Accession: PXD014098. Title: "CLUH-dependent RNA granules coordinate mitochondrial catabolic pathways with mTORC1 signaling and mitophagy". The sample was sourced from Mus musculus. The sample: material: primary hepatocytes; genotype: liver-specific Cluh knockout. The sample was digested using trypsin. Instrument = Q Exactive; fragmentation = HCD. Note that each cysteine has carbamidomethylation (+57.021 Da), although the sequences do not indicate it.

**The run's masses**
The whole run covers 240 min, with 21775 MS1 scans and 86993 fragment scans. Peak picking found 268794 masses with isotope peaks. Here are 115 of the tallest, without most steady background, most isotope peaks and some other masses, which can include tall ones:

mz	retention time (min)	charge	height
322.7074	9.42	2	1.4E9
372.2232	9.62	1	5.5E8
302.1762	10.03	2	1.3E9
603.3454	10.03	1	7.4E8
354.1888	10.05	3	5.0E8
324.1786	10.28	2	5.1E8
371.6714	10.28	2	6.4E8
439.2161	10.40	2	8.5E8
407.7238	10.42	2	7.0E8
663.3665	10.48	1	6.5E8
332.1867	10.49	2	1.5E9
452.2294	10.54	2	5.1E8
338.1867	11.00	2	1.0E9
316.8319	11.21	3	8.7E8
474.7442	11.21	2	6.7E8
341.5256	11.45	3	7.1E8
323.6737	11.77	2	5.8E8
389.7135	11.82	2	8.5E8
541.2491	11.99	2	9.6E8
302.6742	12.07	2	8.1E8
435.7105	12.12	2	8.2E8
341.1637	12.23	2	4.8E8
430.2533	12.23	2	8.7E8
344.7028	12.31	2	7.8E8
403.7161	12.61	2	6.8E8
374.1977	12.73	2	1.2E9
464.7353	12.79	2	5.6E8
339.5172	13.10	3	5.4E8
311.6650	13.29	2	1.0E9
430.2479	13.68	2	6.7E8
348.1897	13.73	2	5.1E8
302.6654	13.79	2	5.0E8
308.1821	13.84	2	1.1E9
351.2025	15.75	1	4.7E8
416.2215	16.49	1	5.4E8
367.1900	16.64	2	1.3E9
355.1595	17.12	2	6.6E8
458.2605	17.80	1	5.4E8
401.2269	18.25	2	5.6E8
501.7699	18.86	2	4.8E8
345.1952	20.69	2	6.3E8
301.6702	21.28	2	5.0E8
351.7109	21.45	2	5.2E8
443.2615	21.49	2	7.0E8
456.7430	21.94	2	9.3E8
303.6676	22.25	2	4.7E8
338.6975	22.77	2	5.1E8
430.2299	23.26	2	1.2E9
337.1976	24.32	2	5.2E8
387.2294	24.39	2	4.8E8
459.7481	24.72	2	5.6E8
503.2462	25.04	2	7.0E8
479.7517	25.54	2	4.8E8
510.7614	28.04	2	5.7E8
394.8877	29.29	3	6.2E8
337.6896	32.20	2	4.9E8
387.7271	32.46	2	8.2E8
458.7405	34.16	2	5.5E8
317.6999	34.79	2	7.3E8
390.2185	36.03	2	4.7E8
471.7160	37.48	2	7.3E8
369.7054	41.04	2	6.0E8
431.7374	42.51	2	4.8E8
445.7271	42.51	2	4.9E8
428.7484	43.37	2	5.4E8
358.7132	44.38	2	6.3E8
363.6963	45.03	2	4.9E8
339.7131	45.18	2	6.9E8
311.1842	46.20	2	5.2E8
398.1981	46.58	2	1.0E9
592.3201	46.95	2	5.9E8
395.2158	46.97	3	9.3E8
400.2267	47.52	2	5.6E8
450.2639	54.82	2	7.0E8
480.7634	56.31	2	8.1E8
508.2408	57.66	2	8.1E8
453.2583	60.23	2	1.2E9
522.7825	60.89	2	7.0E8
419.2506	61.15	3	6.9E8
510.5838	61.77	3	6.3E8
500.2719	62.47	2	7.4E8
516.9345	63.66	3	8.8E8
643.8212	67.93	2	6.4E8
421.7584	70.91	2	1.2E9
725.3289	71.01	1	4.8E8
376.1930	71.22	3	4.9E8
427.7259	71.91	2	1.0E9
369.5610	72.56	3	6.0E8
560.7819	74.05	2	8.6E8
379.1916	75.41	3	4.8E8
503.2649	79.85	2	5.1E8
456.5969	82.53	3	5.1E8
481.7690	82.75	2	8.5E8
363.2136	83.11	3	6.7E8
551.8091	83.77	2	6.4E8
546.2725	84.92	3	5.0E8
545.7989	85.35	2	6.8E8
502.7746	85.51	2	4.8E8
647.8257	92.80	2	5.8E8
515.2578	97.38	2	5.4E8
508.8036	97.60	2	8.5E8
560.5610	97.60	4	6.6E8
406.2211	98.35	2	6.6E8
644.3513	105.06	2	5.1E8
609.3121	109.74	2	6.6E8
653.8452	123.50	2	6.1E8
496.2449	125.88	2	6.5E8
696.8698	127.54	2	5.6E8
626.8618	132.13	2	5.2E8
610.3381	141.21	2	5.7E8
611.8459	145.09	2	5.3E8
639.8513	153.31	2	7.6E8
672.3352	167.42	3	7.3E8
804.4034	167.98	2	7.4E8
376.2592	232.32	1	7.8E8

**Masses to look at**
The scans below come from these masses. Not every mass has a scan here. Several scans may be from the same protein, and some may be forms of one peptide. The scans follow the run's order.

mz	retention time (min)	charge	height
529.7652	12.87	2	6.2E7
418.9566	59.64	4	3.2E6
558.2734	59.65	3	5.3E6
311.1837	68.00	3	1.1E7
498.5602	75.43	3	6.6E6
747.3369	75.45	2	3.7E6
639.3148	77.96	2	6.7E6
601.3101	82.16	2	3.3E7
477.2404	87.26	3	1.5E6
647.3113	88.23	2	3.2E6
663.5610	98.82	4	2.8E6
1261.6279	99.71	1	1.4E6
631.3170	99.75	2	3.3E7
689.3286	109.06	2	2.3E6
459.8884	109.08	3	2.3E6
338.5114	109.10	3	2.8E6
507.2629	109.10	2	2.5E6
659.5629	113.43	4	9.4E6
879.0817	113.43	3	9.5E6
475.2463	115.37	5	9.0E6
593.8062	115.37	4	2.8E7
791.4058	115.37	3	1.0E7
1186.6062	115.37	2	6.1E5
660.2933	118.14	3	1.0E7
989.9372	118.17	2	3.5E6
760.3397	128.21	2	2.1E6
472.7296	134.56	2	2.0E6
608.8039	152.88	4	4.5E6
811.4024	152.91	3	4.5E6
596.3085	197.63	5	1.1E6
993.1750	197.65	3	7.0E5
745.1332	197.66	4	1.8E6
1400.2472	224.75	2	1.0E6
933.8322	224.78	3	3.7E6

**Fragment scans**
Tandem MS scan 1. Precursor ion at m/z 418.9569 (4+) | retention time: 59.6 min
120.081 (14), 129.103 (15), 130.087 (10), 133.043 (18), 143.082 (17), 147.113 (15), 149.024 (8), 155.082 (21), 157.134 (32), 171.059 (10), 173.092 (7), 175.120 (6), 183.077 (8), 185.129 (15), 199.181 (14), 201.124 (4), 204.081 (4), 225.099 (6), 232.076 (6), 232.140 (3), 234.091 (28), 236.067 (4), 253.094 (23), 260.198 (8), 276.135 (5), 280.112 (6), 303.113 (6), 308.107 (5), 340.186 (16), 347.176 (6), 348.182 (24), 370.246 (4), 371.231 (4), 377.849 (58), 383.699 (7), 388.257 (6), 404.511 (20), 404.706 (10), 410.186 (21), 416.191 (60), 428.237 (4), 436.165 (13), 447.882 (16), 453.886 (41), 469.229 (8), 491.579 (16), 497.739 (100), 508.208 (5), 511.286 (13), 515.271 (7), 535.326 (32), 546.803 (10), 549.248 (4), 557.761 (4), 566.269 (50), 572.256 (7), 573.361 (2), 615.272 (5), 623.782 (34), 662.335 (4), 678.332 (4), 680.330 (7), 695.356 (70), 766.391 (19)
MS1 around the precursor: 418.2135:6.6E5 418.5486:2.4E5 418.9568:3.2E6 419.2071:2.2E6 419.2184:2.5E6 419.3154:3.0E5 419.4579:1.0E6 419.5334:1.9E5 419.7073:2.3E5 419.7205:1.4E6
Peptide candidates: {"EALIDHGEEFSGRGR": "near certain"}
Ions assigned: imm. F = 120.081; y(3)³⁺ = 130.087; int AL-CO = 157.134; a(2) = 173.092; y(1) = 175.120; b(2)-H2O = 183.077; int AL = 185.129; int DH-CO = 225.099; y(2) = 232.140; int DH = 253.094; y(6)²⁺ = 340.186; y(10)³⁺ = 377.849; y(7)²⁺ = 404.706; y(11)³⁺ = 416.191; y(4)-NH3 = 428.237; y(12)³⁺ = 453.886; y(8)²⁺ = 469.229; y(13)³⁺ = 491.579; y(9)²⁺ = 497.739; y(5)-NH3 = 515.271; y(10)-NH3²⁺ = 557.761; y(10)²⁺ = 566.269; y(11)-NH3²⁺ = 615.272; y(11)²⁺ = 623.782; y(6)-NH3 = 662.335; y(12)²⁺ = 680.330

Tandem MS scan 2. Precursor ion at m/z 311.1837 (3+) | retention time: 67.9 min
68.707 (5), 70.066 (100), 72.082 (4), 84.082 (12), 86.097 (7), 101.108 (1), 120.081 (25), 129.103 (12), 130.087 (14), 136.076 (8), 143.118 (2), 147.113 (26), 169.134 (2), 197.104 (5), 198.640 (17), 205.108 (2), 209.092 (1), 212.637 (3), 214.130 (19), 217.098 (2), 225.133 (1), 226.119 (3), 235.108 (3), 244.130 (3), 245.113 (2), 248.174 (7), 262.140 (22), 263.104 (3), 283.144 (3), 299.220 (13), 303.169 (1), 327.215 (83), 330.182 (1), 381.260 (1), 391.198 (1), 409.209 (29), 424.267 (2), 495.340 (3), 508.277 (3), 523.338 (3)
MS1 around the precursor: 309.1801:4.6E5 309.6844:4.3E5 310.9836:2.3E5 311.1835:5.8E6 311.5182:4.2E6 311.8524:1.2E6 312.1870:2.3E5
Peptide candidates: {"GRIPVFDK": "toss-up", "GRLPVFDK": "toss-up"}
Mass alone cannot separate the I and L versions.
Ions assigned (top candidate): imm. P = 70.066; imm. V = 72.082; imm. K-NH3 = 84.082; imm. L/I = 86.097; imm. K = 101.108; imm. F = 120.081; y(1)-H2O = 129.103; y(1)-NH3 = 130.087; y(1) = 147.113; b(2)-NH3 = 197.104; y(3)²⁺ = 205.108; b(4)²⁺ = 212.637; b(2) = 214.130; int FD-CO = 235.108; y(2)-H2O = 244.130; y(2)-NH3 = 245.113; y(2) = 262.140; int FD = 263.104; a(3) = 299.220; y(5)²⁺ = 303.169; b(3) = 327.215; y(3)-H2O = 391.198; y(3) = 409.209; b(4) = 424.267; a(5) = 495.340; y(4) = 508.277; b(5) = 523.338

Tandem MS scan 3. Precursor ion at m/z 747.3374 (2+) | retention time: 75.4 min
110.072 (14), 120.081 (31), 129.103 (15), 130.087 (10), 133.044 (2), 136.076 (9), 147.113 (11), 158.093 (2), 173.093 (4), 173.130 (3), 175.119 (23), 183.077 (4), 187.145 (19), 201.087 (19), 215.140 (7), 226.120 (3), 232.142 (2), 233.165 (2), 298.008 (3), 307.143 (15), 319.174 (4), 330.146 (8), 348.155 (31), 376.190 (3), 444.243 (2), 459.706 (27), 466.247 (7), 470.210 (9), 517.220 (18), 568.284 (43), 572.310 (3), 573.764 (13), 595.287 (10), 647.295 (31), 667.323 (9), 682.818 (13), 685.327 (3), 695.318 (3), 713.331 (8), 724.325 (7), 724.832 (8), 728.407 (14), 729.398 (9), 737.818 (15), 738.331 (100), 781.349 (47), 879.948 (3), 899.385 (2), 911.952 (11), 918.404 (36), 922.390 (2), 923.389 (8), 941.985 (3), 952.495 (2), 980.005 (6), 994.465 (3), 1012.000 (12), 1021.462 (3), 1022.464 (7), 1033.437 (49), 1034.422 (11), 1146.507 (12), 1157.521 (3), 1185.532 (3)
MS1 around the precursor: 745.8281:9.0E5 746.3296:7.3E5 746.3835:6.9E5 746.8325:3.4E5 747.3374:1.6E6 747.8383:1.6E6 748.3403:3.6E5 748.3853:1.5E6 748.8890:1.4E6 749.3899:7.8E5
Peptide candidates: {"EAFIDHGEEFSGR": "near certain"}
Ions assigned: imm. H = 110.072; imm. F = 120.081; y(1)-NH3 = 158.093; a(2) = 173.093; y(1) = 175.119; b(2)-H2O = 183.077; b(2) = 201.087; y(2) = 232.142; y(3) = 319.174; b(3)-H2O = 330.146; b(3) = 348.155; y(8)²⁺ = 459.706; y(4) = 466.247; y(9)²⁺ = 517.220; y(10)²⁺ = 573.764; y(5) = 595.287; y(11)²⁺ = 647.295; y(12)²⁺ = 682.818; a(6) = 685.327; b(6)-H2O = 695.318; b(6) = 713.331; y(6) = 724.325; precursor-H2O²⁺ = 738.331; y(7) = 781.349; b(8) = 899.385; y(8) = 918.404; y(9) = 1033.437; y(10) = 1146.507

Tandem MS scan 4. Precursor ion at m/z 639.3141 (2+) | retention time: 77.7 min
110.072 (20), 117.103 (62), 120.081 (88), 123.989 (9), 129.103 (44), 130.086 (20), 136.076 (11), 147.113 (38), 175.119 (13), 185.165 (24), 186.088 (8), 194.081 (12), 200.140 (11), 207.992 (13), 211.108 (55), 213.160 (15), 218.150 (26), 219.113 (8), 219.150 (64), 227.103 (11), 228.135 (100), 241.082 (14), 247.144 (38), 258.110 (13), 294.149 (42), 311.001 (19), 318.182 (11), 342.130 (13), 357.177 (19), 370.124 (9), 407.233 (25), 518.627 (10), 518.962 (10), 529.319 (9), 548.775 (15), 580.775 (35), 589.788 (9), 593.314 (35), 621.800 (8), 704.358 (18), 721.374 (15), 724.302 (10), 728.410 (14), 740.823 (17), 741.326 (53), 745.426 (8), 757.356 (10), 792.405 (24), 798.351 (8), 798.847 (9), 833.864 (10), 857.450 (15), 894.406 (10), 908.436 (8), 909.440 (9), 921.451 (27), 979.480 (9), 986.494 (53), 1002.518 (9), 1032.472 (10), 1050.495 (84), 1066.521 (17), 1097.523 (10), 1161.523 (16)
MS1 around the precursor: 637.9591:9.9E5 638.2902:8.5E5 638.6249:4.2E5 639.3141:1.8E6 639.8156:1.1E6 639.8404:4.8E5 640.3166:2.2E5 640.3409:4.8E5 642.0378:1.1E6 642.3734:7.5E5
Peptide candidates: {"VQEEAQWLM[Oxidation]K": "near certain"}
Ions assigned: y(1)-H2O = 129.103; y(1)-NH3 = 130.086; y(1) = 147.113; a(2) = 200.140; b(2)-NH3 = 211.108; b(2) = 228.135; y(2) = 294.149; b(3) = 357.177; y(3) = 407.233; y(9)-H2O²⁺ = 580.775; y(4) = 593.314; y(5) = 721.374; y(6)-CH4SO = 728.410; y(6) = 792.405; y(7)-CH4SO = 857.450; y(7) = 921.451; y(8)-CH4SO = 986.494; y(8) = 1050.495; y(9)-NH3 = 1161.523

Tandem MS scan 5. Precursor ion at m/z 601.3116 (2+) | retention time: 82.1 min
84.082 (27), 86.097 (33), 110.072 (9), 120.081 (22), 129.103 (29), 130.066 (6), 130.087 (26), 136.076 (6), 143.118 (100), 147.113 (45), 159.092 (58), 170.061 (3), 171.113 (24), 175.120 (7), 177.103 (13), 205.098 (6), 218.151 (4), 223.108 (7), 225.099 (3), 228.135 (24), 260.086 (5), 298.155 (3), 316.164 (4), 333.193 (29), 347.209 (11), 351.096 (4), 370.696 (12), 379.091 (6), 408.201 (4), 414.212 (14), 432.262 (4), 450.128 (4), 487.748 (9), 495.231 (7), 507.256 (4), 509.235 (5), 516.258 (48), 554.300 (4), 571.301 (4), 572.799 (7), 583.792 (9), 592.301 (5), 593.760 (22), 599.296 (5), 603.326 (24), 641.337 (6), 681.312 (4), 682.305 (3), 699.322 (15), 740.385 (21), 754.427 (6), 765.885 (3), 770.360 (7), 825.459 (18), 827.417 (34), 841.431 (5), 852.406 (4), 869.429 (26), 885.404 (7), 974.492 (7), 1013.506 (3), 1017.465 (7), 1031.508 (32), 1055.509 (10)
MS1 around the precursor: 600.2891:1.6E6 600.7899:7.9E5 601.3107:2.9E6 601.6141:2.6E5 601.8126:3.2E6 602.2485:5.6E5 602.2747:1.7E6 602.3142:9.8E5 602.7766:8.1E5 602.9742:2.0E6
Peptide candidates: {"GIGFSHGNVWK": "near certain"}
Ions assigned: imm. K-NH3 = 84.082; imm. L/I = 86.097; imm. H = 110.072; imm. F = 120.081; y(1)-H2O = 129.103; y(1)-NH3 = 130.087; a(2) = 143.118; y(1) = 147.113; imm. W = 159.092; b(2) = 171.113; int GF-CO = 177.103; int GF = 205.098; int SH = 225.099; b(3) = 228.135; y(2)-NH3 = 316.164; y(2) = 333.193; y(6)²⁺ = 370.696; int HGNV = 408.201; y(7)²⁺ = 414.212; y(3) = 432.262; y(8)²⁺ = 487.748; y(9)-H2O²⁺ = 507.256; y(9)²⁺ = 516.258; a(6) = 571.301; y(10)²⁺ = 572.799; precursor-H2O²⁺ = 592.301; b(6) = 599.296; y(5) = 603.326; y(6) = 740.385; b(8) = 770.360; y(7) = 827.417; a(9) = 841.431; b(9)-NH3 = 852.406; b(9) = 869.429; y(8) = 974.492; y(9)-H2O = 1013.506; y(9) = 1031.508; b(10) = 1055.509

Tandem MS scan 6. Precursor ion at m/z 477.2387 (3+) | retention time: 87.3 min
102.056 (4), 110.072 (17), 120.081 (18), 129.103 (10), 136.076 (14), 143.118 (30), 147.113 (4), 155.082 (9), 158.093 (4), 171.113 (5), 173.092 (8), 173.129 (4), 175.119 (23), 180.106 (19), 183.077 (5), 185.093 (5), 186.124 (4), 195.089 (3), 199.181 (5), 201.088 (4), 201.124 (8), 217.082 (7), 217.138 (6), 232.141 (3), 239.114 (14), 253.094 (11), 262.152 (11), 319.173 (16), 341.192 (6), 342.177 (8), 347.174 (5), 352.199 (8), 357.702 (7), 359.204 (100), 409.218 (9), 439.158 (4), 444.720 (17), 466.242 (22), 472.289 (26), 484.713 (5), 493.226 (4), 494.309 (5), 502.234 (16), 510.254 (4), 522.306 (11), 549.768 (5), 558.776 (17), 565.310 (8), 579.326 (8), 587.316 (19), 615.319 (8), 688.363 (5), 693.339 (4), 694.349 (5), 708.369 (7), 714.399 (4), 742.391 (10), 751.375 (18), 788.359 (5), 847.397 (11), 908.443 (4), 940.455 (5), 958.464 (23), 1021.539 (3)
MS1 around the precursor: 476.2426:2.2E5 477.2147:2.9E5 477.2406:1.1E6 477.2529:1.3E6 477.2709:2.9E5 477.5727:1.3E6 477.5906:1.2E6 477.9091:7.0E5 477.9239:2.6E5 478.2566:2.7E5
Peptide candidates: {"EALIDHGEVFSGR": "very likely"}
Ions assigned: a(1) = 102.056; imm. H = 110.072; imm. F = 120.081; y(1)-NH3 = 158.093; a(2) = 173.092; y(1) = 175.119; b(2)-H2O = 183.077; b(2) = 201.088; y(2) = 232.141; y(3) = 319.173; int DHGE = 439.158; y(8)²⁺ = 444.720; y(4) = 466.242; y(9)-H2O²⁺ = 493.226; y(9)²⁺ = 502.234; y(10)-H2O²⁺ = 549.768; y(10)²⁺ = 558.776; y(5) = 565.310; y(11)²⁺ = 615.319; y(6) = 694.349; y(7) = 751.375; b(8)-H2O = 847.397
Apparently also in the isolation window: GITHIGYTDLPSR, charge 3, m/z 477.25; its peaks: b(2) = 171.113; y(2) = 262.152; y(3) = 359.204; b(4) = 409.218; y(4) = 472.289; b(5) = 522.306; b(6) = 579.326; y(5) = 587.316; y(6) = 688.363; b(7) = 742.391; y(8) = 908.443; b(9) = 958.464; y(9) = 1021.539

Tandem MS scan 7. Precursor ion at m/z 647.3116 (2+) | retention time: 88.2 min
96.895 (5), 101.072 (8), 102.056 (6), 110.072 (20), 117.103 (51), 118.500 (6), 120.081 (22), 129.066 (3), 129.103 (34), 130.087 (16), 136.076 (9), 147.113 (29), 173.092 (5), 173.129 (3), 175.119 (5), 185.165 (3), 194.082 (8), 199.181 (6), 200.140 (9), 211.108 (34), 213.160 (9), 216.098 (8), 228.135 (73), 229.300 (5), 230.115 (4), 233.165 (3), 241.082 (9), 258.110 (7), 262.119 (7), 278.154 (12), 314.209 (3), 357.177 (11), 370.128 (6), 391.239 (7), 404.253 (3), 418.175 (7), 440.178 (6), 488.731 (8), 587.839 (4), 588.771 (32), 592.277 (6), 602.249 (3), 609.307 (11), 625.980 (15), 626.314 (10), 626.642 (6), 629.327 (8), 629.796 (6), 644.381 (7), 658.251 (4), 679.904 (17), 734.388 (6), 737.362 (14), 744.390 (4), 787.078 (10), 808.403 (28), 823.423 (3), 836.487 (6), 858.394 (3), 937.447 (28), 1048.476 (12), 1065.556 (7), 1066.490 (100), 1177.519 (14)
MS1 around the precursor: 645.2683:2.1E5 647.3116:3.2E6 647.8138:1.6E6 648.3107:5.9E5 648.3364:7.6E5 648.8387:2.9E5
Against scan 4, this peptide measures about 15.99 Da heavier. Recurring here: scan 4's b(2), b(3) and y(1). Moved by the same mass: that scan's y(4) to 609.307, y(5) to 737.362, y(6) to 808.403, y(7) to 937.447, y(8) to 1066.490.
Peptide candidates: {"VQEEAQW[Dioxidation]LMK": "very likely"}
Ions assigned: imm. Q = 101.072; imm. E = 102.056; y(1)-H2O = 129.103; y(1)-NH3 = 130.087; y(1) = 147.113; a(2) = 200.140; b(2)-NH3 = 211.108; b(2) = 228.135; int QE-CO = 230.115; int QE = 258.110; y(2) = 278.154; b(3) = 357.177; y(3) = 391.239; int AQW[Dioxidation] = 418.175; y(9)-H2O²⁺ = 588.771; y(4)-NH3 = 592.277; y(4) = 609.307; y(5) = 737.362; y(6) = 808.403; y(7) = 937.447; y(8)-H2O = 1048.476; y(8) = 1066.490; y(9)-NH3 = 1177.519

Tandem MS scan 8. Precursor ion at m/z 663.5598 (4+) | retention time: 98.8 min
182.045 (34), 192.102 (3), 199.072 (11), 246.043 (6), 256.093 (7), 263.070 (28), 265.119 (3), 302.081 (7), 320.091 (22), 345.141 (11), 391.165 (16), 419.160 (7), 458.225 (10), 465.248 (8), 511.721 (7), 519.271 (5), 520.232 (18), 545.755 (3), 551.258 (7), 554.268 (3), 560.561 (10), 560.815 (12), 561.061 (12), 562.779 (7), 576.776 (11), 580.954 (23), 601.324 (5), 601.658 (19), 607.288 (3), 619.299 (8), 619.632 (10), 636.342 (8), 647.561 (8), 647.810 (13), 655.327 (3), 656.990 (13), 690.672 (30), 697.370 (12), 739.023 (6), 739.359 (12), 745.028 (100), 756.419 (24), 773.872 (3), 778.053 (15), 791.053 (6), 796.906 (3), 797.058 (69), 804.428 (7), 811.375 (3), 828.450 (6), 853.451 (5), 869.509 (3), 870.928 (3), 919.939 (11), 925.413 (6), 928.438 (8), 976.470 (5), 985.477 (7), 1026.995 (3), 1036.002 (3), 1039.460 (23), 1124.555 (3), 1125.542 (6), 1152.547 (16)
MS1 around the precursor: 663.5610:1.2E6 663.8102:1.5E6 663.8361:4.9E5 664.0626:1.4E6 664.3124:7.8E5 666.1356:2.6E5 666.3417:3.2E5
Peptide candidates: {"DM[Oxidation]GVYTLDMTDENYRRTQATVR": "very likely"}
Ions assigned: b(2)-CH4SO = 199.072; b(3)-CH4SO = 256.093; b(2) = 263.070; int YT = 265.119; b(3)-H2O = 302.081; b(3) = 320.091; a(4) = 391.165; b(4) = 419.160; y(11)³⁺ = 465.248; y(14)³⁺ = 580.954; y(15)³⁺ = 619.299; y(15)³⁺ iso1 = 619.632; precursor-CH4SO⁴⁺ = 647.561; precursor-CH4SO⁴⁺ iso1 = 647.810; y(16)³⁺ = 656.990; y(17)³⁺ = 690.672; y(11)²⁺ = 697.370; y(18)³⁺ = 745.028; y(19)³⁺ = 778.053; y(20)³⁺ = 797.058; y(14)²⁺ = 870.928; y(15)²⁺ = 928.438; y(16)-NH3²⁺ = 976.470; y(17)-NH3²⁺ = 1026.995; b(17)²⁺ = 1039.460

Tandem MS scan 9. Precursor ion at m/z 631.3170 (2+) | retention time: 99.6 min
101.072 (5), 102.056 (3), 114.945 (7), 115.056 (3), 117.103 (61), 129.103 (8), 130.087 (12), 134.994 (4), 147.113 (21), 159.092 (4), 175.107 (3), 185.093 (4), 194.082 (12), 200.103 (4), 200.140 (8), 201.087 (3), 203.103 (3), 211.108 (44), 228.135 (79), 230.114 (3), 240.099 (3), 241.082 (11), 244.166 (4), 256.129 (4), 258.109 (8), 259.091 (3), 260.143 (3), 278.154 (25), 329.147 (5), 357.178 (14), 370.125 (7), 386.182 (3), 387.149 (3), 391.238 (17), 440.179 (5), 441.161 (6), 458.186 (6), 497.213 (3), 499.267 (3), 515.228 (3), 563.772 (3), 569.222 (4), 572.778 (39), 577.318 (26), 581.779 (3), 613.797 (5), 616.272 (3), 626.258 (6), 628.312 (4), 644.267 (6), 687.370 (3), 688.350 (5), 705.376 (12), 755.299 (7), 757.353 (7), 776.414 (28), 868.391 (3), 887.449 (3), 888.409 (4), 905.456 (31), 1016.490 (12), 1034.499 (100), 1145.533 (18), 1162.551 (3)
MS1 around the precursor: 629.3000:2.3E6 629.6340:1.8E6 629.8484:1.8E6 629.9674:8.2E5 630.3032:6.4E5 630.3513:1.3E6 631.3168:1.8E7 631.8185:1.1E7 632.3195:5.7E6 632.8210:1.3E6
Against scan 4, this peptide measures about 15.99 Da lighter. Recurring here: that scan's b(2), b(3) and y(1). Moved by the same mass: that scan's y(2) to 278.154, y(3) to 391.238, y(4) to 577.318, y(5) to 705.376, y(6) to 776.414.
Peptide candidates: {"VQEEAQWLMK": "near certain"}
Ions assigned: imm. Q = 101.072; imm. E = 102.056; y(1)-H2O = 129.103; y(1)-NH3 = 130.087; y(1) = 147.113; imm. W = 159.092; int AQ = 200.103; a(2) = 200.140; int EA = 201.087; b(2)-NH3 = 211.108; b(2) = 228.135; int QE-CO = 230.114; int QE-H2O = 240.099; int EE-H2O = 241.082; int QE = 258.109; int EE = 259.091; y(2)-H2O = 260.143; y(2) = 278.154; int EAQ = 329.147; b(3) = 357.178; int AQW = 386.182; int QEE = 387.149; y(3) = 391.238; int QEEA = 458.186; int AQWL = 499.267; int EAQW = 515.228; y(9)-H2O²⁺ = 572.778; y(4) = 577.318; y(9)²⁺ = 581.779; y(5)-NH3 = 688.350; y(5) = 705.376; y(6) = 776.414; y(7)-H2O = 887.449; y(7) = 905.456; y(8)-H2O = 1016.490; y(8) = 1034.499; y(9)-NH3 = 1145.533; y(9) = 1162.551

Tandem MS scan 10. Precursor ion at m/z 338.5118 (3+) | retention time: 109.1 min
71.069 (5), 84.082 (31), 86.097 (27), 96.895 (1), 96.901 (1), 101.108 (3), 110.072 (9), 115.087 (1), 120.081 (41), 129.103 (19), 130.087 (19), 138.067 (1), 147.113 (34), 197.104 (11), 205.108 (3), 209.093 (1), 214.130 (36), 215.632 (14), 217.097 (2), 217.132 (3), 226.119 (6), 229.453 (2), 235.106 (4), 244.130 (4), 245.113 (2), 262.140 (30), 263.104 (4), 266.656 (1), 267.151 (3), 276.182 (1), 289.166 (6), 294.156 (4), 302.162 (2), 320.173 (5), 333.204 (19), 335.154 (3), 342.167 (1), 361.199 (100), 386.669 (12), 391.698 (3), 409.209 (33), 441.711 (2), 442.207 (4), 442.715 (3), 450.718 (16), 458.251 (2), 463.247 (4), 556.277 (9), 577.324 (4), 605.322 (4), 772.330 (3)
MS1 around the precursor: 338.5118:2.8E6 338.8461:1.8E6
Peptide candidates: {"GRFPFFDK": "near certain"}
Ions assigned: imm. K-NH3 = 84.082; imm. K = 101.108; imm. F = 120.081; y(1)-H2O = 129.103; y(1)-NH3 = 130.087; y(1) = 147.113; b(2)-NH3 = 197.104; y(3)²⁺ = 205.108; b(2) = 214.130; int FD-CO = 235.106; y(2)-H2O = 244.130; y(2)-NH3 = 245.113; y(2) = 262.140; int FD = 263.104; b(5)-H2O²⁺ = 294.156; a(3) = 333.204; b(3) = 361.199; y(6)-H2O²⁺ = 391.698; y(3) = 409.209; b(4) = 458.251; y(4) = 556.277; a(5) = 577.324; b(5) = 605.322

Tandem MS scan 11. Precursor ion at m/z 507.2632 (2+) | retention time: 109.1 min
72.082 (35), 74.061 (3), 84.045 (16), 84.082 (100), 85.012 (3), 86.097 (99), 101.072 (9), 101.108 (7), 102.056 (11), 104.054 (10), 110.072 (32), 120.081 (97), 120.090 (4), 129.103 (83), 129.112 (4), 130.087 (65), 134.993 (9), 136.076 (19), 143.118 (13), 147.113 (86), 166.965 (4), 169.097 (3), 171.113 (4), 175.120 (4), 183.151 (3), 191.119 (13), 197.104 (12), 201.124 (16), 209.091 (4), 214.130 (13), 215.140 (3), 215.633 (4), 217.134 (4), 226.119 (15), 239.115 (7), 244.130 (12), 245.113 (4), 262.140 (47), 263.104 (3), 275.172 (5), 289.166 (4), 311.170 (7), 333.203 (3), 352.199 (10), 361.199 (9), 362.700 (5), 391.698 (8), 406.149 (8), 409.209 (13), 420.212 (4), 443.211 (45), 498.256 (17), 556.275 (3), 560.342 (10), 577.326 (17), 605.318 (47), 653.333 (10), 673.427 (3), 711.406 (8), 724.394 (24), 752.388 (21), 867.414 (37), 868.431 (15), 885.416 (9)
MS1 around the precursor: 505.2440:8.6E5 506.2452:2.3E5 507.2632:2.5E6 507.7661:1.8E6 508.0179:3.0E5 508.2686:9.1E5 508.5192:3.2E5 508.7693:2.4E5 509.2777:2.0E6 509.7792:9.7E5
The same neutral mass as scan 10, at another charge and at about the same time. The peaks in common include that scan's b(2), b(3), b(5), y(1), y(2), y(3) and y(4).
Peptide candidates: {"GRFPFFDK": "near certain"}
Ions assigned: imm. K-NH3 = 84.082; imm. K = 101.108; imm. F = 120.081; y(1)-H2O = 129.103; y(1)-NH3 = 130.087; y(1) = 147.113; b(2)-NH3 = 197.104; b(2) = 214.130; y(2)-H2O = 244.130; y(2)-NH3 = 245.113; y(2) = 262.140; int FD = 263.104; a(3) = 333.203; b(3) = 361.199; y(6)-H2O²⁺ = 391.698; y(3) = 409.209; precursor-H2O²⁺ = 498.256; y(4) = 556.275; a(5) = 577.326; b(5) = 605.318; y(5) = 653.333; a(6) = 724.394; b(6) = 752.388; b(7) = 867.414

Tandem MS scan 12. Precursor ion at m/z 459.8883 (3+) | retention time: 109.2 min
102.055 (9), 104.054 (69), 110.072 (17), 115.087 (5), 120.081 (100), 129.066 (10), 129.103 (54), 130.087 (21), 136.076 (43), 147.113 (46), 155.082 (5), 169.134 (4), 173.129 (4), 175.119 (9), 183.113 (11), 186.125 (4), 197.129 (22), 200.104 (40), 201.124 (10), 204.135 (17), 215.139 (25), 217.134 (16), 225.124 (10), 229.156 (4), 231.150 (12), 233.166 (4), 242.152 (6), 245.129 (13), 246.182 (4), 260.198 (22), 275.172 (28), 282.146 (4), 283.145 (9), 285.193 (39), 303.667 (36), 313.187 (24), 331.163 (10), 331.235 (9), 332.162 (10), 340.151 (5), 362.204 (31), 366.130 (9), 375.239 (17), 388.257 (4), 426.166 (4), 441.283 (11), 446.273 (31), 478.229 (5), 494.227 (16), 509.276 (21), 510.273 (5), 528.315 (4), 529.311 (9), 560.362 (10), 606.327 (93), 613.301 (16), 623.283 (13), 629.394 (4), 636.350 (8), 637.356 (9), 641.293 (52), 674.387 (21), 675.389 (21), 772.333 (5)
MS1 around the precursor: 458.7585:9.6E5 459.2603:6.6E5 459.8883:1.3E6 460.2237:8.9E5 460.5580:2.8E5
Peptide candidates: {"KSDYFMPFSAGK": "near certain"}
Ions assigned: imm. M = 104.054; imm. F = 120.081; int AG = 129.066; y(1)-H2O = 129.103; y(1)-NH3 = 130.087; imm. Y = 136.076; y(1) = 147.113; y(2)-H2O = 186.125; y(2) = 204.135; int PF-CO = 217.134; int PF = 245.129; y(3) = 275.172; y(6)²⁺ = 303.667; b(3) = 331.163; int PFS = 332.162; y(4) = 362.204; int SDY = 366.130; int DYF = 426.166; b(4) = 494.227; y(5) = 509.276; y(6) = 606.327; a(5) = 613.301; b(5)-H2O = 623.283; b(5) = 641.293; b(6) = 772.333

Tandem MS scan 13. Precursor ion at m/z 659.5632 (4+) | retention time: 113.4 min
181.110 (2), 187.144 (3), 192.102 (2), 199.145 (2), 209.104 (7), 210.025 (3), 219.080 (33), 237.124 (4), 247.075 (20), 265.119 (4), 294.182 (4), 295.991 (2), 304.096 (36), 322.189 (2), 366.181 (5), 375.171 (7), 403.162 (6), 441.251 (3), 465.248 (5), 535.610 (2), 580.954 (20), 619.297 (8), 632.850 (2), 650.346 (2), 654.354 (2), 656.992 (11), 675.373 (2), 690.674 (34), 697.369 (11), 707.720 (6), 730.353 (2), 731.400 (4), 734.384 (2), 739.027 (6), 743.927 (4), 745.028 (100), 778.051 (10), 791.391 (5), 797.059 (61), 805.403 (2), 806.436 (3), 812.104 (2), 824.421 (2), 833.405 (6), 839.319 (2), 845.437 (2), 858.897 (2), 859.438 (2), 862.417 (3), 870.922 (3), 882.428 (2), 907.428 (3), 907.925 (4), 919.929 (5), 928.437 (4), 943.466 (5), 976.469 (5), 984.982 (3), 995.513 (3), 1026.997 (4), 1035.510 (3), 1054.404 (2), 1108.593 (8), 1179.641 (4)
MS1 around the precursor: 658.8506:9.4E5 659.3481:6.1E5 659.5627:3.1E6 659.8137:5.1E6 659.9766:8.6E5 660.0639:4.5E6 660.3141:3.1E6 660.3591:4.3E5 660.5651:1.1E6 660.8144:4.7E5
Compared with scan 8, this peptide measures about 15.99 Da lighter. The peaks in common include that scan's y(14)³⁺, y(15)²⁺, y(15)³⁺, y(16)³⁺, y(17)³⁺, y(18)³⁺, y(19)³⁺ and y(20)³⁺. Moved by the same mass: scan 8's b(3) to 304.096.
Peptide candidates: {"DMGVYTLDMTDENYRRTQATVR": "near certain"}
Ions assigned: a(2) = 219.080; int YT-CO = 237.124; b(2) = 247.075; int YT = 265.119; b(3) = 304.096; a(4) = 375.171; b(4) = 403.162; y(11)³⁺ = 465.248; y(14)³⁺ = 580.954; y(15)³⁺ = 619.297; y(10)²⁺ = 632.850; y(16)³⁺ = 656.992; y(6) = 675.373; y(17)³⁺ = 690.674; y(11)²⁺ = 697.369; y(18)³⁺ = 745.028; y(19)³⁺ = 778.051; y(20)³⁺ = 797.059; y(13)²⁺ = 805.403; y(14)-NH3²⁺ = 862.417; y(14)²⁺ = 870.922; y(15)-NH3²⁺ = 919.929; y(15)²⁺ = 928.437; y(16)-NH3²⁺ = 976.469; y(16)²⁺ = 984.982; y(17)-NH3²⁺ = 1026.997; y(17)²⁺ = 1035.510

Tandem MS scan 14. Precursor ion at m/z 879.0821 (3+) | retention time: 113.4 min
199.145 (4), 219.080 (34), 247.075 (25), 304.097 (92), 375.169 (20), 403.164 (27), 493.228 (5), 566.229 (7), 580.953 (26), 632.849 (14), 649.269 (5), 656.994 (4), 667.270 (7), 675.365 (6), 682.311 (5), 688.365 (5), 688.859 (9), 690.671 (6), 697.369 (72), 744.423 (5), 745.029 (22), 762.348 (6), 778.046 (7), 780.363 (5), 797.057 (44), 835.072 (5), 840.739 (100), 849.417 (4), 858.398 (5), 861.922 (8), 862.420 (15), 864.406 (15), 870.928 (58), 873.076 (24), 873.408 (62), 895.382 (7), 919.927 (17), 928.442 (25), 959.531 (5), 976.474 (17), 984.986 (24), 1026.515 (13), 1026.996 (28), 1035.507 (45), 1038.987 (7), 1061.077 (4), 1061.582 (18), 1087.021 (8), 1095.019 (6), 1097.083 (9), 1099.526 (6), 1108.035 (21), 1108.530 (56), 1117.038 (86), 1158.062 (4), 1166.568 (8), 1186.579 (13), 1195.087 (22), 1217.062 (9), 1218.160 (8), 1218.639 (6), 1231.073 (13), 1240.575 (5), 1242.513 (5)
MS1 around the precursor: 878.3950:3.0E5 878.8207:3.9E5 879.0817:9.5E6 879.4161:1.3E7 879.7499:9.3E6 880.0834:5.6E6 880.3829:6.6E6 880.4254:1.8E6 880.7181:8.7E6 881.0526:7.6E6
The same neutral mass as scan 13, at another charge and at about the same time. Shared peaks include scan 13's y(10)²⁺, y(11)²⁺, y(14)²⁺, y(15)²⁺, y(16)²⁺, y(17)²⁺, y(19)³⁺ and y(20)³⁺.
Peptide candidates: {"DMGVYTLDMTDENYRRTQATVR": "near certain"}
Ions assigned: a(2) = 219.080; b(2) = 247.075; b(3) = 304.097; a(4) = 375.169; b(4) = 403.164; int YTLD = 493.228; b(5) = 566.229; y(10)²⁺ = 632.849; b(6)-H2O = 649.269; b(6) = 667.270; y(11)-H2O²⁺ = 688.365; y(11)-NH3²⁺ = 688.859; y(11)²⁺ = 697.369; b(7)-H2O = 762.348; y(19)³⁺ = 778.046; b(7) = 780.363; y(20)³⁺ = 797.057; y(21)³⁺ = 840.739; y(14)-H2O²⁺ = 861.922; y(14)-NH3²⁺ = 862.420; y(14)²⁺ = 870.928; precursor-H2O³⁺ = 873.076; precursor-NH3³⁺ = 873.408; b(8) = 895.382; y(15)-NH3²⁺ = 919.927; y(15)²⁺ = 928.442; y(16)-NH3²⁺ = 976.474; y(16)²⁺ = 984.986; y(17)-H2O²⁺ = 1026.515; y(17)-NH3²⁺ = 1026.996; y(17)²⁺ = 1035.507; y(18)-H2O²⁺ = 1108.035; y(18)-NH3²⁺ = 1108.530; y(18)²⁺ = 1117.038; y(19)-NH3²⁺ = 1158.062; y(19)²⁺ = 1166.568; y(20)-NH3²⁺ = 1186.579; y(20)²⁺ = 1195.087; b(21)²⁺ = 1231.073; b(11) = 1242.513

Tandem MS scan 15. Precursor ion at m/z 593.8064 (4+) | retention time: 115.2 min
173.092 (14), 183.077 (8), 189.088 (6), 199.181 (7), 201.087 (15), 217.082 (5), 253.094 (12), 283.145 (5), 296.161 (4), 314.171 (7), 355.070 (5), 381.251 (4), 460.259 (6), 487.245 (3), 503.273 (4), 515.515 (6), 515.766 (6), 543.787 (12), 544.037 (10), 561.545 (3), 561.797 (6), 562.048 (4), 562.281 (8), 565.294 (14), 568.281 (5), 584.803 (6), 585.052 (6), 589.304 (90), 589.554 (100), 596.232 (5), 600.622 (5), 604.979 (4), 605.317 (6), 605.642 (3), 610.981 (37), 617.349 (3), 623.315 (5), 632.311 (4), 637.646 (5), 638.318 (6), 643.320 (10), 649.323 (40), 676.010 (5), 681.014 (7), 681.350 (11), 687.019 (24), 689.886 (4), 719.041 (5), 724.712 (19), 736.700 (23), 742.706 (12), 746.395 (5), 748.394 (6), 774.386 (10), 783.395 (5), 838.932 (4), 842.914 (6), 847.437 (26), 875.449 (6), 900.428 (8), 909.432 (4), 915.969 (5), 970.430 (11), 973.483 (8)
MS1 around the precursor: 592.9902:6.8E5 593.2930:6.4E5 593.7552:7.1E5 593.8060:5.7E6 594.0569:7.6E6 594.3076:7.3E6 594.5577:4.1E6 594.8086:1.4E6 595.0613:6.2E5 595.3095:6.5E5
Relative to scan 1, the neutral mass is about 699.40 Da heavier. Shifted by that mass, divided by the ion's charge: scan 1's y(6)²⁺ to 689.886 (y(12)²⁺ here), y(9)²⁺ to 847.437 (y(15)²⁺ here), y(10)²⁺ to 915.969 (y(16)²⁺ here), y(10)³⁺ to 610.981 (y(16)³⁺ here), y(11)²⁺ to 973.483 (y(17)²⁺ here).
Peptide candidates: {"EALIDHGEEFSGRGRIPVFDK": "very likely"}
Ions assigned: a(2) = 173.092; b(2)-H2O = 183.077; b(2) = 201.087; int DH = 253.094; b(3)-H2O = 296.161; b(3) = 314.171; y(12)³⁺ = 460.259; y(13)³⁺ = 503.273; y(18)⁴⁺ = 515.515; y(18)⁴⁺ iso1 = 515.766; y(19)⁴⁺ = 543.787; y(19)⁴⁺ iso1 = 544.037; y(20)⁴⁺ = 561.545; y(20)⁴⁺ iso1 = 561.797; y(20)⁴⁺ iso2 = 562.048; y(15)³⁺ = 565.294; precursor-H2O⁴⁺ = 589.304; precursor-NH3⁴⁺ = 589.554; y(16)³⁺ = 610.981; y(17)³⁺ = 649.323; y(18)³⁺ = 687.019; y(12)²⁺ = 689.886; y(19)³⁺ = 724.712; b(20)³⁺ = 742.706; y(20)³⁺ = 748.394; y(15)-NH3²⁺ = 838.932; y(15)²⁺ = 847.437; y(16)²⁺ = 915.969; y(17)²⁺ = 973.483

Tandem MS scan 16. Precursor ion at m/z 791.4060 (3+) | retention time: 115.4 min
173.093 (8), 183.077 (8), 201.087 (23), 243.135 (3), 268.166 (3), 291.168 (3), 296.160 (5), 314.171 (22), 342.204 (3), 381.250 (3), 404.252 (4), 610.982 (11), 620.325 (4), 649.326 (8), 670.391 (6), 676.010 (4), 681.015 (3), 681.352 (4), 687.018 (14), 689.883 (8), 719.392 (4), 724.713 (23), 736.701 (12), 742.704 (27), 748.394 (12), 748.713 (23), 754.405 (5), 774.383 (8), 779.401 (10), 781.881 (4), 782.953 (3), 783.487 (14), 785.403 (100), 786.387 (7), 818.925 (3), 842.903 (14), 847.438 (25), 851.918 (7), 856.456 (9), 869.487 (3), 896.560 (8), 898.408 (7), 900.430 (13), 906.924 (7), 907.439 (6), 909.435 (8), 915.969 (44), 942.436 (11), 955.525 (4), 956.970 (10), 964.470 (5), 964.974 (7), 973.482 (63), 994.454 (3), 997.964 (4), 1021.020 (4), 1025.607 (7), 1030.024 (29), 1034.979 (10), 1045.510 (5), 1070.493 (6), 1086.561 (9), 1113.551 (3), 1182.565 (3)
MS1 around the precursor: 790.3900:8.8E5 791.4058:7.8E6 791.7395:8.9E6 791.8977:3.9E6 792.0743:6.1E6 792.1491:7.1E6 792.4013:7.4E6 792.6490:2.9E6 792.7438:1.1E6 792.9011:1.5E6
The same neutral mass as scan 15, in a different charge state and at about the same time. Shared peaks include scan 15's b(3), y(12)²⁺, y(15)²⁺, y(16)²⁺, y(17)²⁺, y(18)³⁺, y(19)³⁺ and y(20)³⁺.
Peptide candidates: {"EALIDHGEEFSGRGRIPVFDK": "very likely"}
Ions assigned: a(2) = 173.093; b(2)-H2O = 183.077; b(2) = 201.087; b(3)-H2O = 296.160; b(3) = 314.171; int LID = 342.204; y(18)³⁺ = 687.018; y(12)²⁺ = 689.883; y(19)³⁺ = 724.713; y(20)³⁺ = 748.394; y(13)²⁺ = 754.405; precursor-H2O³⁺ = 785.403; y(14)²⁺ = 818.925; y(15)²⁺ = 847.438; y(16)²⁺ = 915.969; y(17)-H2O²⁺ = 964.470; y(17)-NH3²⁺ = 964.974; y(17)²⁺ = 973.482; b(9) = 994.454; y(18)-H2O²⁺ = 1021.020; y(18)²⁺ = 1030.024; y(19)²⁺ = 1086.561; b(20)²⁺ = 1113.551

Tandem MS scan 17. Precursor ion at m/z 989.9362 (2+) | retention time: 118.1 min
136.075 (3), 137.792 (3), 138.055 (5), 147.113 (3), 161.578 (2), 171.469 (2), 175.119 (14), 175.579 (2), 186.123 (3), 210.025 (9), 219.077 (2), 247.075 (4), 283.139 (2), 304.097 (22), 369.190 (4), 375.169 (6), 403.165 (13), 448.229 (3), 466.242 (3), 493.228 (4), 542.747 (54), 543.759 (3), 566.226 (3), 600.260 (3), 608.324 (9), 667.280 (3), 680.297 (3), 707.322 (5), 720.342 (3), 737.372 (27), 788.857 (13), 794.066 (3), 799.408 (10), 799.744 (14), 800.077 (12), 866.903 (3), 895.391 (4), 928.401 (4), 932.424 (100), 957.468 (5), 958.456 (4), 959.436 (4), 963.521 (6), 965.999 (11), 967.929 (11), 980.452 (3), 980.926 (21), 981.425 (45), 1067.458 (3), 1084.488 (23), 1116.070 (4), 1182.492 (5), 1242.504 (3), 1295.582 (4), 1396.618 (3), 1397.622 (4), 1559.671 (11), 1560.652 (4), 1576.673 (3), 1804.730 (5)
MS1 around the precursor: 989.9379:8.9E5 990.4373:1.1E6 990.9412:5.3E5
Compared with scan 13, this peptide measures about 656.37 Da lighter. The peaks in common include scan 13's b(2), b(3) and b(4). Shifted by that mass, divided by the ion's charge: that scan's y(14)²⁺ to 542.747 (y(8)²⁺ here), y(15)²⁺ to 600.260 (y(9)²⁺ here), y(17)²⁺ to 707.322 (y(11)²⁺ here).
Peptide candidates: {"DMGVYTLDMTDENYRR": "near certain"}
Ions assigned: imm. Y = 136.075; y(1) = 175.119; a(2) = 219.077; b(2) = 247.075; b(3) = 304.097; a(4) = 375.169; b(4) = 403.165; int YTLD = 493.228; y(8)²⁺ = 542.747; b(5) = 566.226; y(9)²⁺ = 600.260; y(4) = 608.324; b(6) = 667.280; y(11)²⁺ = 707.322; y(5)-NH3 = 720.342; y(5) = 737.372; y(12)²⁺ = 788.857; y(14)²⁺ = 866.903; b(8) = 895.391; y(15)²⁺ = 932.424; precursor-H2O²⁺ = 980.926; precursor-NH3²⁺ = 981.425; y(8)-NH3 = 1067.458; y(8) = 1084.488; y(9)-NH3 = 1182.492; b(11) = 1242.504; y(10)-NH3 = 1295.582; y(11)-NH3 = 1396.618; y(11)-NH3 iso1 = 1397.622; y(12)-NH3 = 1559.671

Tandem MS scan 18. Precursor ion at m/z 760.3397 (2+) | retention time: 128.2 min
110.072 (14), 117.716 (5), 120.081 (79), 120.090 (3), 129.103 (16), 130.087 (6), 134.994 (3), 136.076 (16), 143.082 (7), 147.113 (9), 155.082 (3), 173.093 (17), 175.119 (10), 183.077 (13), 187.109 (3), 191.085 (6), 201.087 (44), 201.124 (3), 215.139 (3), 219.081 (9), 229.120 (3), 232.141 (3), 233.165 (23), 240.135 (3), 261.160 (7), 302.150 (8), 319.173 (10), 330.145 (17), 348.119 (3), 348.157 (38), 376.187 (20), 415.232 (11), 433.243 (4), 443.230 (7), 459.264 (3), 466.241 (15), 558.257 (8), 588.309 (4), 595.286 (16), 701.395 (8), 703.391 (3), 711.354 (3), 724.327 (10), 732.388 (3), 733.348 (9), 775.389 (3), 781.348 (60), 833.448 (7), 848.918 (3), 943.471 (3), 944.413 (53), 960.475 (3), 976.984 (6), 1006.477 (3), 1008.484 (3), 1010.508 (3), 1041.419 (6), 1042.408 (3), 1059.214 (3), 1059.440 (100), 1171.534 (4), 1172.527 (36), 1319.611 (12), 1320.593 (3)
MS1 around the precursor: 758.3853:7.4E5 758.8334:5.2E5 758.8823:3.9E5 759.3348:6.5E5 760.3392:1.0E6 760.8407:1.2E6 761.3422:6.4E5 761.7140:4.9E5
Peptide candidates: {"EAFIDYGEEFSGR": "near certain"}
Ions assigned: imm. F = 120.081; imm. Y = 136.076; a(2) = 173.093; y(1) = 175.119; b(2)-H2O = 183.077; b(2) = 201.087; int ID-CO = 201.124; int ID = 229.120; y(2) = 232.141; int FI-CO = 233.165; int FI = 261.160; y(3)-NH3 = 302.150; y(3) = 319.173; b(3)-H2O = 330.145; b(3) = 348.157; int FID = 376.187; b(4)-H2O = 443.230; y(4) = 466.241; b(5)-H2O = 558.257; y(5) = 595.286; y(6) = 724.327; y(7) = 781.348; y(8) = 944.413; y(9)-NH3 = 1042.408; y(9) = 1059.440; y(10) = 1172.527

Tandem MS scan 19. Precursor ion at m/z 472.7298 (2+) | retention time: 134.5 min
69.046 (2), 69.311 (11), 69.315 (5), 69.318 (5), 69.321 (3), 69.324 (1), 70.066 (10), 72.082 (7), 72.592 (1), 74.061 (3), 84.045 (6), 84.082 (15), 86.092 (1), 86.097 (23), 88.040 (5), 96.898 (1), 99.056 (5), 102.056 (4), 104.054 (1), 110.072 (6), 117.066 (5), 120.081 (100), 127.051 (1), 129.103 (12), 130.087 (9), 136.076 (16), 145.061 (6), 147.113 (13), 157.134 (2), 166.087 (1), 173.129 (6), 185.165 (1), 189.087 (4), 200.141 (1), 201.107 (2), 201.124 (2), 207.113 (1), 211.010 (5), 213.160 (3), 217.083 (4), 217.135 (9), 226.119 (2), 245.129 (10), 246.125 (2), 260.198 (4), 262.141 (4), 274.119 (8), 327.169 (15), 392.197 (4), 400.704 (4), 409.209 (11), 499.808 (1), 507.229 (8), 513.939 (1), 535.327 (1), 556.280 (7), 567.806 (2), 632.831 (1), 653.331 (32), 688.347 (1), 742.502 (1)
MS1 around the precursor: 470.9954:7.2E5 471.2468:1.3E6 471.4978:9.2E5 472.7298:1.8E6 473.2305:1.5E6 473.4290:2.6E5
Peptide candidates: {"GSFPFFDK": "near certain"}
Ions assigned: imm. P = 70.066; imm. K-NH3 = 84.082; imm. D = 88.040; a(2) = 117.066; imm. F = 120.081; b(2)-H2O = 127.051; y(1)-H2O = 129.103; y(1)-NH3 = 130.087; b(2) = 145.061; y(1) = 147.113; int FP-CO = 217.135; int FP = 245.129; y(2) = 262.141; b(3)-H2O = 274.119; y(5)²⁺ = 327.169; int FPF = 392.197; y(6)²⁺ = 400.704; y(3) = 409.209; int PFFD = 507.229; y(4) = 556.280; y(5) = 653.331

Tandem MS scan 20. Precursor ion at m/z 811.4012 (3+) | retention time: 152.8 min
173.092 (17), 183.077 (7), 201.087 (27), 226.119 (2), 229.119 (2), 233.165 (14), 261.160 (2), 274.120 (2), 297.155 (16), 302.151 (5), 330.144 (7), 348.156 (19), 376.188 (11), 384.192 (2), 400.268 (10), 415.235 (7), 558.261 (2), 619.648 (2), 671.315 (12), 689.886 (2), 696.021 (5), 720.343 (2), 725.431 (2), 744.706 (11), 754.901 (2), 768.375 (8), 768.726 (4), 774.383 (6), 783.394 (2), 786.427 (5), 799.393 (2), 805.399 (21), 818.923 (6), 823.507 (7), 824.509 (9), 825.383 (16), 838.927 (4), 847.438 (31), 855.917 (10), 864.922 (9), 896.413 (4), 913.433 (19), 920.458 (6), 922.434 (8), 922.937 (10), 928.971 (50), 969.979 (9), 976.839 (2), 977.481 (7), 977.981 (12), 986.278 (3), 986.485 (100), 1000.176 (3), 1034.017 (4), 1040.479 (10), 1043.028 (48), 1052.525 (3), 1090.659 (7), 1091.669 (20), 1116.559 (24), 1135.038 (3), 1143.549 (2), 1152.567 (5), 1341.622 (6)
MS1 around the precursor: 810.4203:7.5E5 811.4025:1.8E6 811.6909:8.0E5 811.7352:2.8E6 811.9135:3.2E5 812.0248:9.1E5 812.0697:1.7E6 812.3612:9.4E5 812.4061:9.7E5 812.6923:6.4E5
Peptide candidates: {"EAFIDYGEEFSGRGRIPVFDK": "very likely"}
Ions assigned: a(2) = 173.092; b(2)-H2O = 183.077; b(2) = 201.087; int ID = 229.119; int FI-CO = 233.165; int FI = 261.160; b(3)-H2O = 330.144; b(3) = 348.156; int FID = 376.188; b(5)-H2O = 558.261; y(12)²⁺ = 689.886; y(19)³⁺ = 744.706; precursor-H2O³⁺ = 805.399; y(14)²⁺ = 818.923; y(15)-NH3²⁺ = 838.927; y(15)²⁺ = 847.438; y(16)-NH3²⁺ = 920.458; y(16)²⁺ = 928.971; y(17)-H2O²⁺ = 977.481; y(17)-H2O²⁺ iso1 = 977.981; y(17)²⁺ = 986.485; y(18)-H2O²⁺ = 1034.017; y(18)²⁺ = 1043.028; y(19)²⁺ = 1116.559; b(20)-NH3²⁺ = 1135.038; b(20)²⁺ = 1143.549

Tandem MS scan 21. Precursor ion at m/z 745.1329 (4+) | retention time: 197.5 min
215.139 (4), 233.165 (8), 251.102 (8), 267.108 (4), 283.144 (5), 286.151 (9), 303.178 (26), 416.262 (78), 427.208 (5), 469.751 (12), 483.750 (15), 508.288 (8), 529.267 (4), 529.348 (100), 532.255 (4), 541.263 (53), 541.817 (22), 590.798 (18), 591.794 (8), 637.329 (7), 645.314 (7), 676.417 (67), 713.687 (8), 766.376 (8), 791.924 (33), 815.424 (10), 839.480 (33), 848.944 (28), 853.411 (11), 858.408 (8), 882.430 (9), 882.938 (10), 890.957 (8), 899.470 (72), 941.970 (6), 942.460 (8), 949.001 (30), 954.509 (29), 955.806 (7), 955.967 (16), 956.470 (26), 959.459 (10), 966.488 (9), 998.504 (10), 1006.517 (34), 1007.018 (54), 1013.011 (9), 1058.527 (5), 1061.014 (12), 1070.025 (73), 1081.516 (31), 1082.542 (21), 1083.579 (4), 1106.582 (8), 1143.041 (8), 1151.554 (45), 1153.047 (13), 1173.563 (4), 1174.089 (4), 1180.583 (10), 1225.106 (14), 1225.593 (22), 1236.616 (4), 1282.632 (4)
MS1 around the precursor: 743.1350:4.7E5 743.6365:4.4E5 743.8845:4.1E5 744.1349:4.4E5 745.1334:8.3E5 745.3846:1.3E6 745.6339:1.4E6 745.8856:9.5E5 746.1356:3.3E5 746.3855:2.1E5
Peptide candidates: {"IKEHEESLDVTNPRDFIDYFLIQR": "near certain"}
Ions assigned: int EH = 267.108; y(2)-NH3 = 286.151; y(2) = 303.178; y(3) = 416.262; b(7)²⁺ = 427.208; b(8)²⁺ = 483.750; b(4) = 508.288; y(4) = 529.348; b(9)-H2O²⁺ = 532.255; b(9)²⁺ = 541.263; b(10)²⁺ = 590.798; b(5) = 637.329; y(5) = 676.417; b(18)³⁺ = 713.687; b(6) = 766.376; y(12)²⁺ = 791.924; y(6) = 839.480; y(13)²⁺ = 848.944; b(7) = 853.411; b(15)²⁺ = 882.430; b(15)²⁺ iso1 = 882.938; y(14)-NH3²⁺ = 890.957; y(14)²⁺ = 899.470; y(15)²⁺ = 949.001; y(7) = 954.509; b(16)²⁺ = 955.967; b(16)²⁺ iso1 = 956.470; b(8) = 966.488; y(16)²⁺ = 1006.517; y(16)²⁺ iso1 = 1007.018; b(18)-H2O²⁺ = 1061.014; b(18)²⁺ = 1070.025; b(9) = 1081.516; y(18)²⁺ = 1106.582; b(19)-NH3²⁺ = 1143.041; b(19)²⁺ = 1151.554; b(10) = 1180.583

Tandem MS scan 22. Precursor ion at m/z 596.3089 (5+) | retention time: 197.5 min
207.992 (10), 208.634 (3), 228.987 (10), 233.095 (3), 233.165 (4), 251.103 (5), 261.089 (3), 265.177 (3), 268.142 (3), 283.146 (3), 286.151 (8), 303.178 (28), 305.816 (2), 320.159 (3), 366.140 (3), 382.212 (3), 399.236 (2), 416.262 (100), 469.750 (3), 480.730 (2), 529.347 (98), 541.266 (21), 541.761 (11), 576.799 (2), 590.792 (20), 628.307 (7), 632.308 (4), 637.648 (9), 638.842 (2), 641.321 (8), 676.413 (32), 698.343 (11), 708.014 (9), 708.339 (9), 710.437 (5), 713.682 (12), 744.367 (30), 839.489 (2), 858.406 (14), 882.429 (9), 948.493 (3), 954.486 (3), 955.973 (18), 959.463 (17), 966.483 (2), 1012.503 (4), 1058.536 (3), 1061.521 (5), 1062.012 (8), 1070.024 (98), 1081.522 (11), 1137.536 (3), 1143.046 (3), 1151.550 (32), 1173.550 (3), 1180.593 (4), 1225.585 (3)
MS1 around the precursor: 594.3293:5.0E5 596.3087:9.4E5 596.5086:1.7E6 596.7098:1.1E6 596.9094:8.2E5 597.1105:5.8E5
The same neutral mass as scan 21, at another charge and at about the same time. The peaks in common include scan 21's b(18)²⁺, b(18)³⁺, b(19)²⁺, y(2), y(3), y(4), y(5) and y(6).
Peptide candidates: {"IKEHEESLDVTNPRDFIDYFLIQR": "near certain"}
Ions assigned: y(3)²⁺ = 208.634; y(4)²⁺ = 265.177; y(2)-NH3 = 286.151; y(2) = 303.178; y(3)-NH3 = 399.236; y(3) = 416.262; y(4) = 529.347; b(9)²⁺ = 541.266; b(10)²⁺ = 590.792; b(11)-H2O²⁺ = 632.308; b(16)³⁺ = 637.648; b(11)²⁺ = 641.321; y(5) = 676.413; b(12)²⁺ = 698.343; b(18)³⁺ = 713.682; int PRDFID = 744.367; y(6) = 839.489; b(15)²⁺ = 882.429; b(8)-H2O = 948.493; y(7) = 954.486; b(16)²⁺ = 955.973; b(8) = 966.483; b(17)²⁺ = 1012.503; b(18)-NH3²⁺ = 1061.521; b(18)²⁺ = 1070.024; b(9) = 1081.522; b(19)-NH3²⁺ = 1143.046; b(19)²⁺ = 1151.550; b(10) = 1180.593

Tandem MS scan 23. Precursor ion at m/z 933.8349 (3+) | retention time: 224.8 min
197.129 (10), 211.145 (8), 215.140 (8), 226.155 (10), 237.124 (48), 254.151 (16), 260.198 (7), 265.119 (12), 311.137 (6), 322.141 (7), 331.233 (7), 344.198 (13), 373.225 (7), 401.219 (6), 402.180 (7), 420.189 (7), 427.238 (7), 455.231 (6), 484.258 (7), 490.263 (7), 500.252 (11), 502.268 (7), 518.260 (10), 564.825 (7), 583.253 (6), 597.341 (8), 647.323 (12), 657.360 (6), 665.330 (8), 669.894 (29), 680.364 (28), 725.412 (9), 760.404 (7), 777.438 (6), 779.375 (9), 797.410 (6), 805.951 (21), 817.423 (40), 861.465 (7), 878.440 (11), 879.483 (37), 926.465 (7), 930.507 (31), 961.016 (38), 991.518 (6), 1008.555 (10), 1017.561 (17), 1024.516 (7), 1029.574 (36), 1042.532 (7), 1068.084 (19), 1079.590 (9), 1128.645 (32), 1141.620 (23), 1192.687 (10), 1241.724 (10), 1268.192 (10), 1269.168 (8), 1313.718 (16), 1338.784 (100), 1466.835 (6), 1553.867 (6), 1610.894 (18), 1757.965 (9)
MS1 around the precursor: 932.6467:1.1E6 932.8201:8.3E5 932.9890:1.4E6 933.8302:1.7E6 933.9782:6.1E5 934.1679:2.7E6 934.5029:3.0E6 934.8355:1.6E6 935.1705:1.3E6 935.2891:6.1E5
Peptide candidates: {"TYGPVFTLYFGSQPIVVLHGYEAIK": "near certain"}
Ions assigned: int PV = 197.129; int PI = 211.145; int TL = 215.140; a(2) = 237.124; int GPV = 254.151; y(2) = 260.198; b(2) = 265.119; int YF = 311.137; b(3) = 322.141; y(3) = 331.233; int PVF = 344.198; int GPVF = 401.219; int FGSQ = 420.189; a(5) = 490.263; b(5)-H2O = 500.252; b(5) = 518.260; y(10)²⁺ = 564.825; b(6)-H2O = 647.323; b(6) = 665.330; y(12)²⁺ = 669.894; y(6) = 680.364; y(13)-NH3²⁺ = 725.412; y(14)²⁺ = 777.438; y(15)²⁺ = 805.951; y(7) = 817.423; y(16)²⁺ = 879.483; y(8) = 930.507; y(17)²⁺ = 961.016; y(18)-H2O²⁺ = 1008.555; y(18)²⁺ = 1017.561; b(9)-H2O = 1024.516; y(9) = 1029.574; b(9) = 1042.532; y(19)²⁺ = 1068.084; y(10) = 1128.645; y(20)²⁺ = 1141.620; y(11) = 1241.724; y(23)²⁺ = 1268.192; y(12) = 1338.784; y(13) = 1466.835; y(14) = 1553.867; y(15) = 1610.894; y(16) = 1757.965

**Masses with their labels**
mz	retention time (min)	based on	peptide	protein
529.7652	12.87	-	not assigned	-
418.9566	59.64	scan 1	EALIDHGEEFSGRGR	Cyp2c40
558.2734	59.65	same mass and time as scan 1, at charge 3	EALIDHGEEFSGRGR	Cyp2c40
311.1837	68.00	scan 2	GRIPVFDK (I or L uncertain)	Cyp2c40 (or a close relative)
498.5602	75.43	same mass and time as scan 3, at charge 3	EAFIDHGEEFSGR	a variant or close relative of Cyp2c40
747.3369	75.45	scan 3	EAFIDHGEEFSGR	a variant or close relative of Cyp2c40
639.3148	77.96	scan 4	VQEEAQWLM[Oxidation]K	Cyp2c40
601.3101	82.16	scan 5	GIGFSHGNVWK	Cyp2c40
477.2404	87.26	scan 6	EALIDHGEVFSGR	a variant or close relative of Cyp2c40
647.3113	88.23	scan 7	VQEEAQW[Dioxidation]LMK	Cyp2c40
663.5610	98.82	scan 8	DM[Oxidation]GVYTLDMTDENYRRTQATVR	Ceacam1
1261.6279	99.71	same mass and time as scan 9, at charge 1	VQEEAQWLMK	Cyp2c40
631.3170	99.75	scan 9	VQEEAQWLMK	Cyp2c40
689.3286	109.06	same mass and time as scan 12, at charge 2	KSDYFMPFSAGK	a variant or close relative of Cyp2c40
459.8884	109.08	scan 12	KSDYFMPFSAGK	a variant or close relative of Cyp2c40
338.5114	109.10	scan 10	GRFPFFDK	a variant or close relative of Cyp2c40
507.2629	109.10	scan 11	GRFPFFDK	a variant or close relative of Cyp2c40
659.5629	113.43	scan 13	DMGVYTLDMTDENYRRTQATVR	Ceacam1
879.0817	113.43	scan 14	DMGVYTLDMTDENYRRTQATVR	Ceacam1
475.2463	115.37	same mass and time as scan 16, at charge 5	EALIDHGEEFSGRGRIPVFDK	Cyp2c40
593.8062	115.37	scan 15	EALIDHGEEFSGRGRIPVFDK	Cyp2c40
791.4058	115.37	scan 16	EALIDHGEEFSGRGRIPVFDK	Cyp2c40
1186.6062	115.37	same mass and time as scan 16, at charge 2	EALIDHGEEFSGRGRIPVFDK	Cyp2c40
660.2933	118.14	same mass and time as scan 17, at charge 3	DMGVYTLDMTDENYRR	Ceacam1
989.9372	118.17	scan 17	DMGVYTLDMTDENYRR	Ceacam1
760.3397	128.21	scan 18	EAFIDYGEEFSGR	a variant or close relative of Cyp2c40
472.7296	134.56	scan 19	GSFPFFDK	a variant or close relative of Cyp2c40
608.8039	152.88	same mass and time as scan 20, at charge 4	EAFIDYGEEFSGRGRIPVFDK	a variant or close relative of Cyp2c40
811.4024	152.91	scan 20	EAFIDYGEEFSGRGRIPVFDK	a variant or close relative of Cyp2c40
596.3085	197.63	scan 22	IKEHEESLDVTNPRDFIDYFLIQR	Cyp2c40
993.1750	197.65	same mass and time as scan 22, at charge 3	IKEHEESLDVTNPRDFIDYFLIQR	Cyp2c40
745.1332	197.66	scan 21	IKEHEESLDVTNPRDFIDYFLIQR	Cyp2c40
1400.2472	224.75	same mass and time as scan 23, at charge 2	TYGPVFTLYFGSQPIVVLHGYEAIK	Cyp2c40
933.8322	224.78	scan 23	TYGPVFTLYFGSQPIVVLHGYEAIK	Cyp2c40

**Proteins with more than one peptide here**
- Scans 1, 2, 3, 4, 5, 6, 7, 9, 10, 11, 12, 15, 16, 18, 19, 20, 21, 22 and 23: 14 peptides of Cytochrome P450 2C40 (Cyp2c40, P56657) or of its close relatives.
- Scans 8, 13, 14 and 17: 2 peptides of Cell adhesion molecule CEACAM1 (Ceacam1, P31809). These scans cover residues 116-137 of its 521 residues.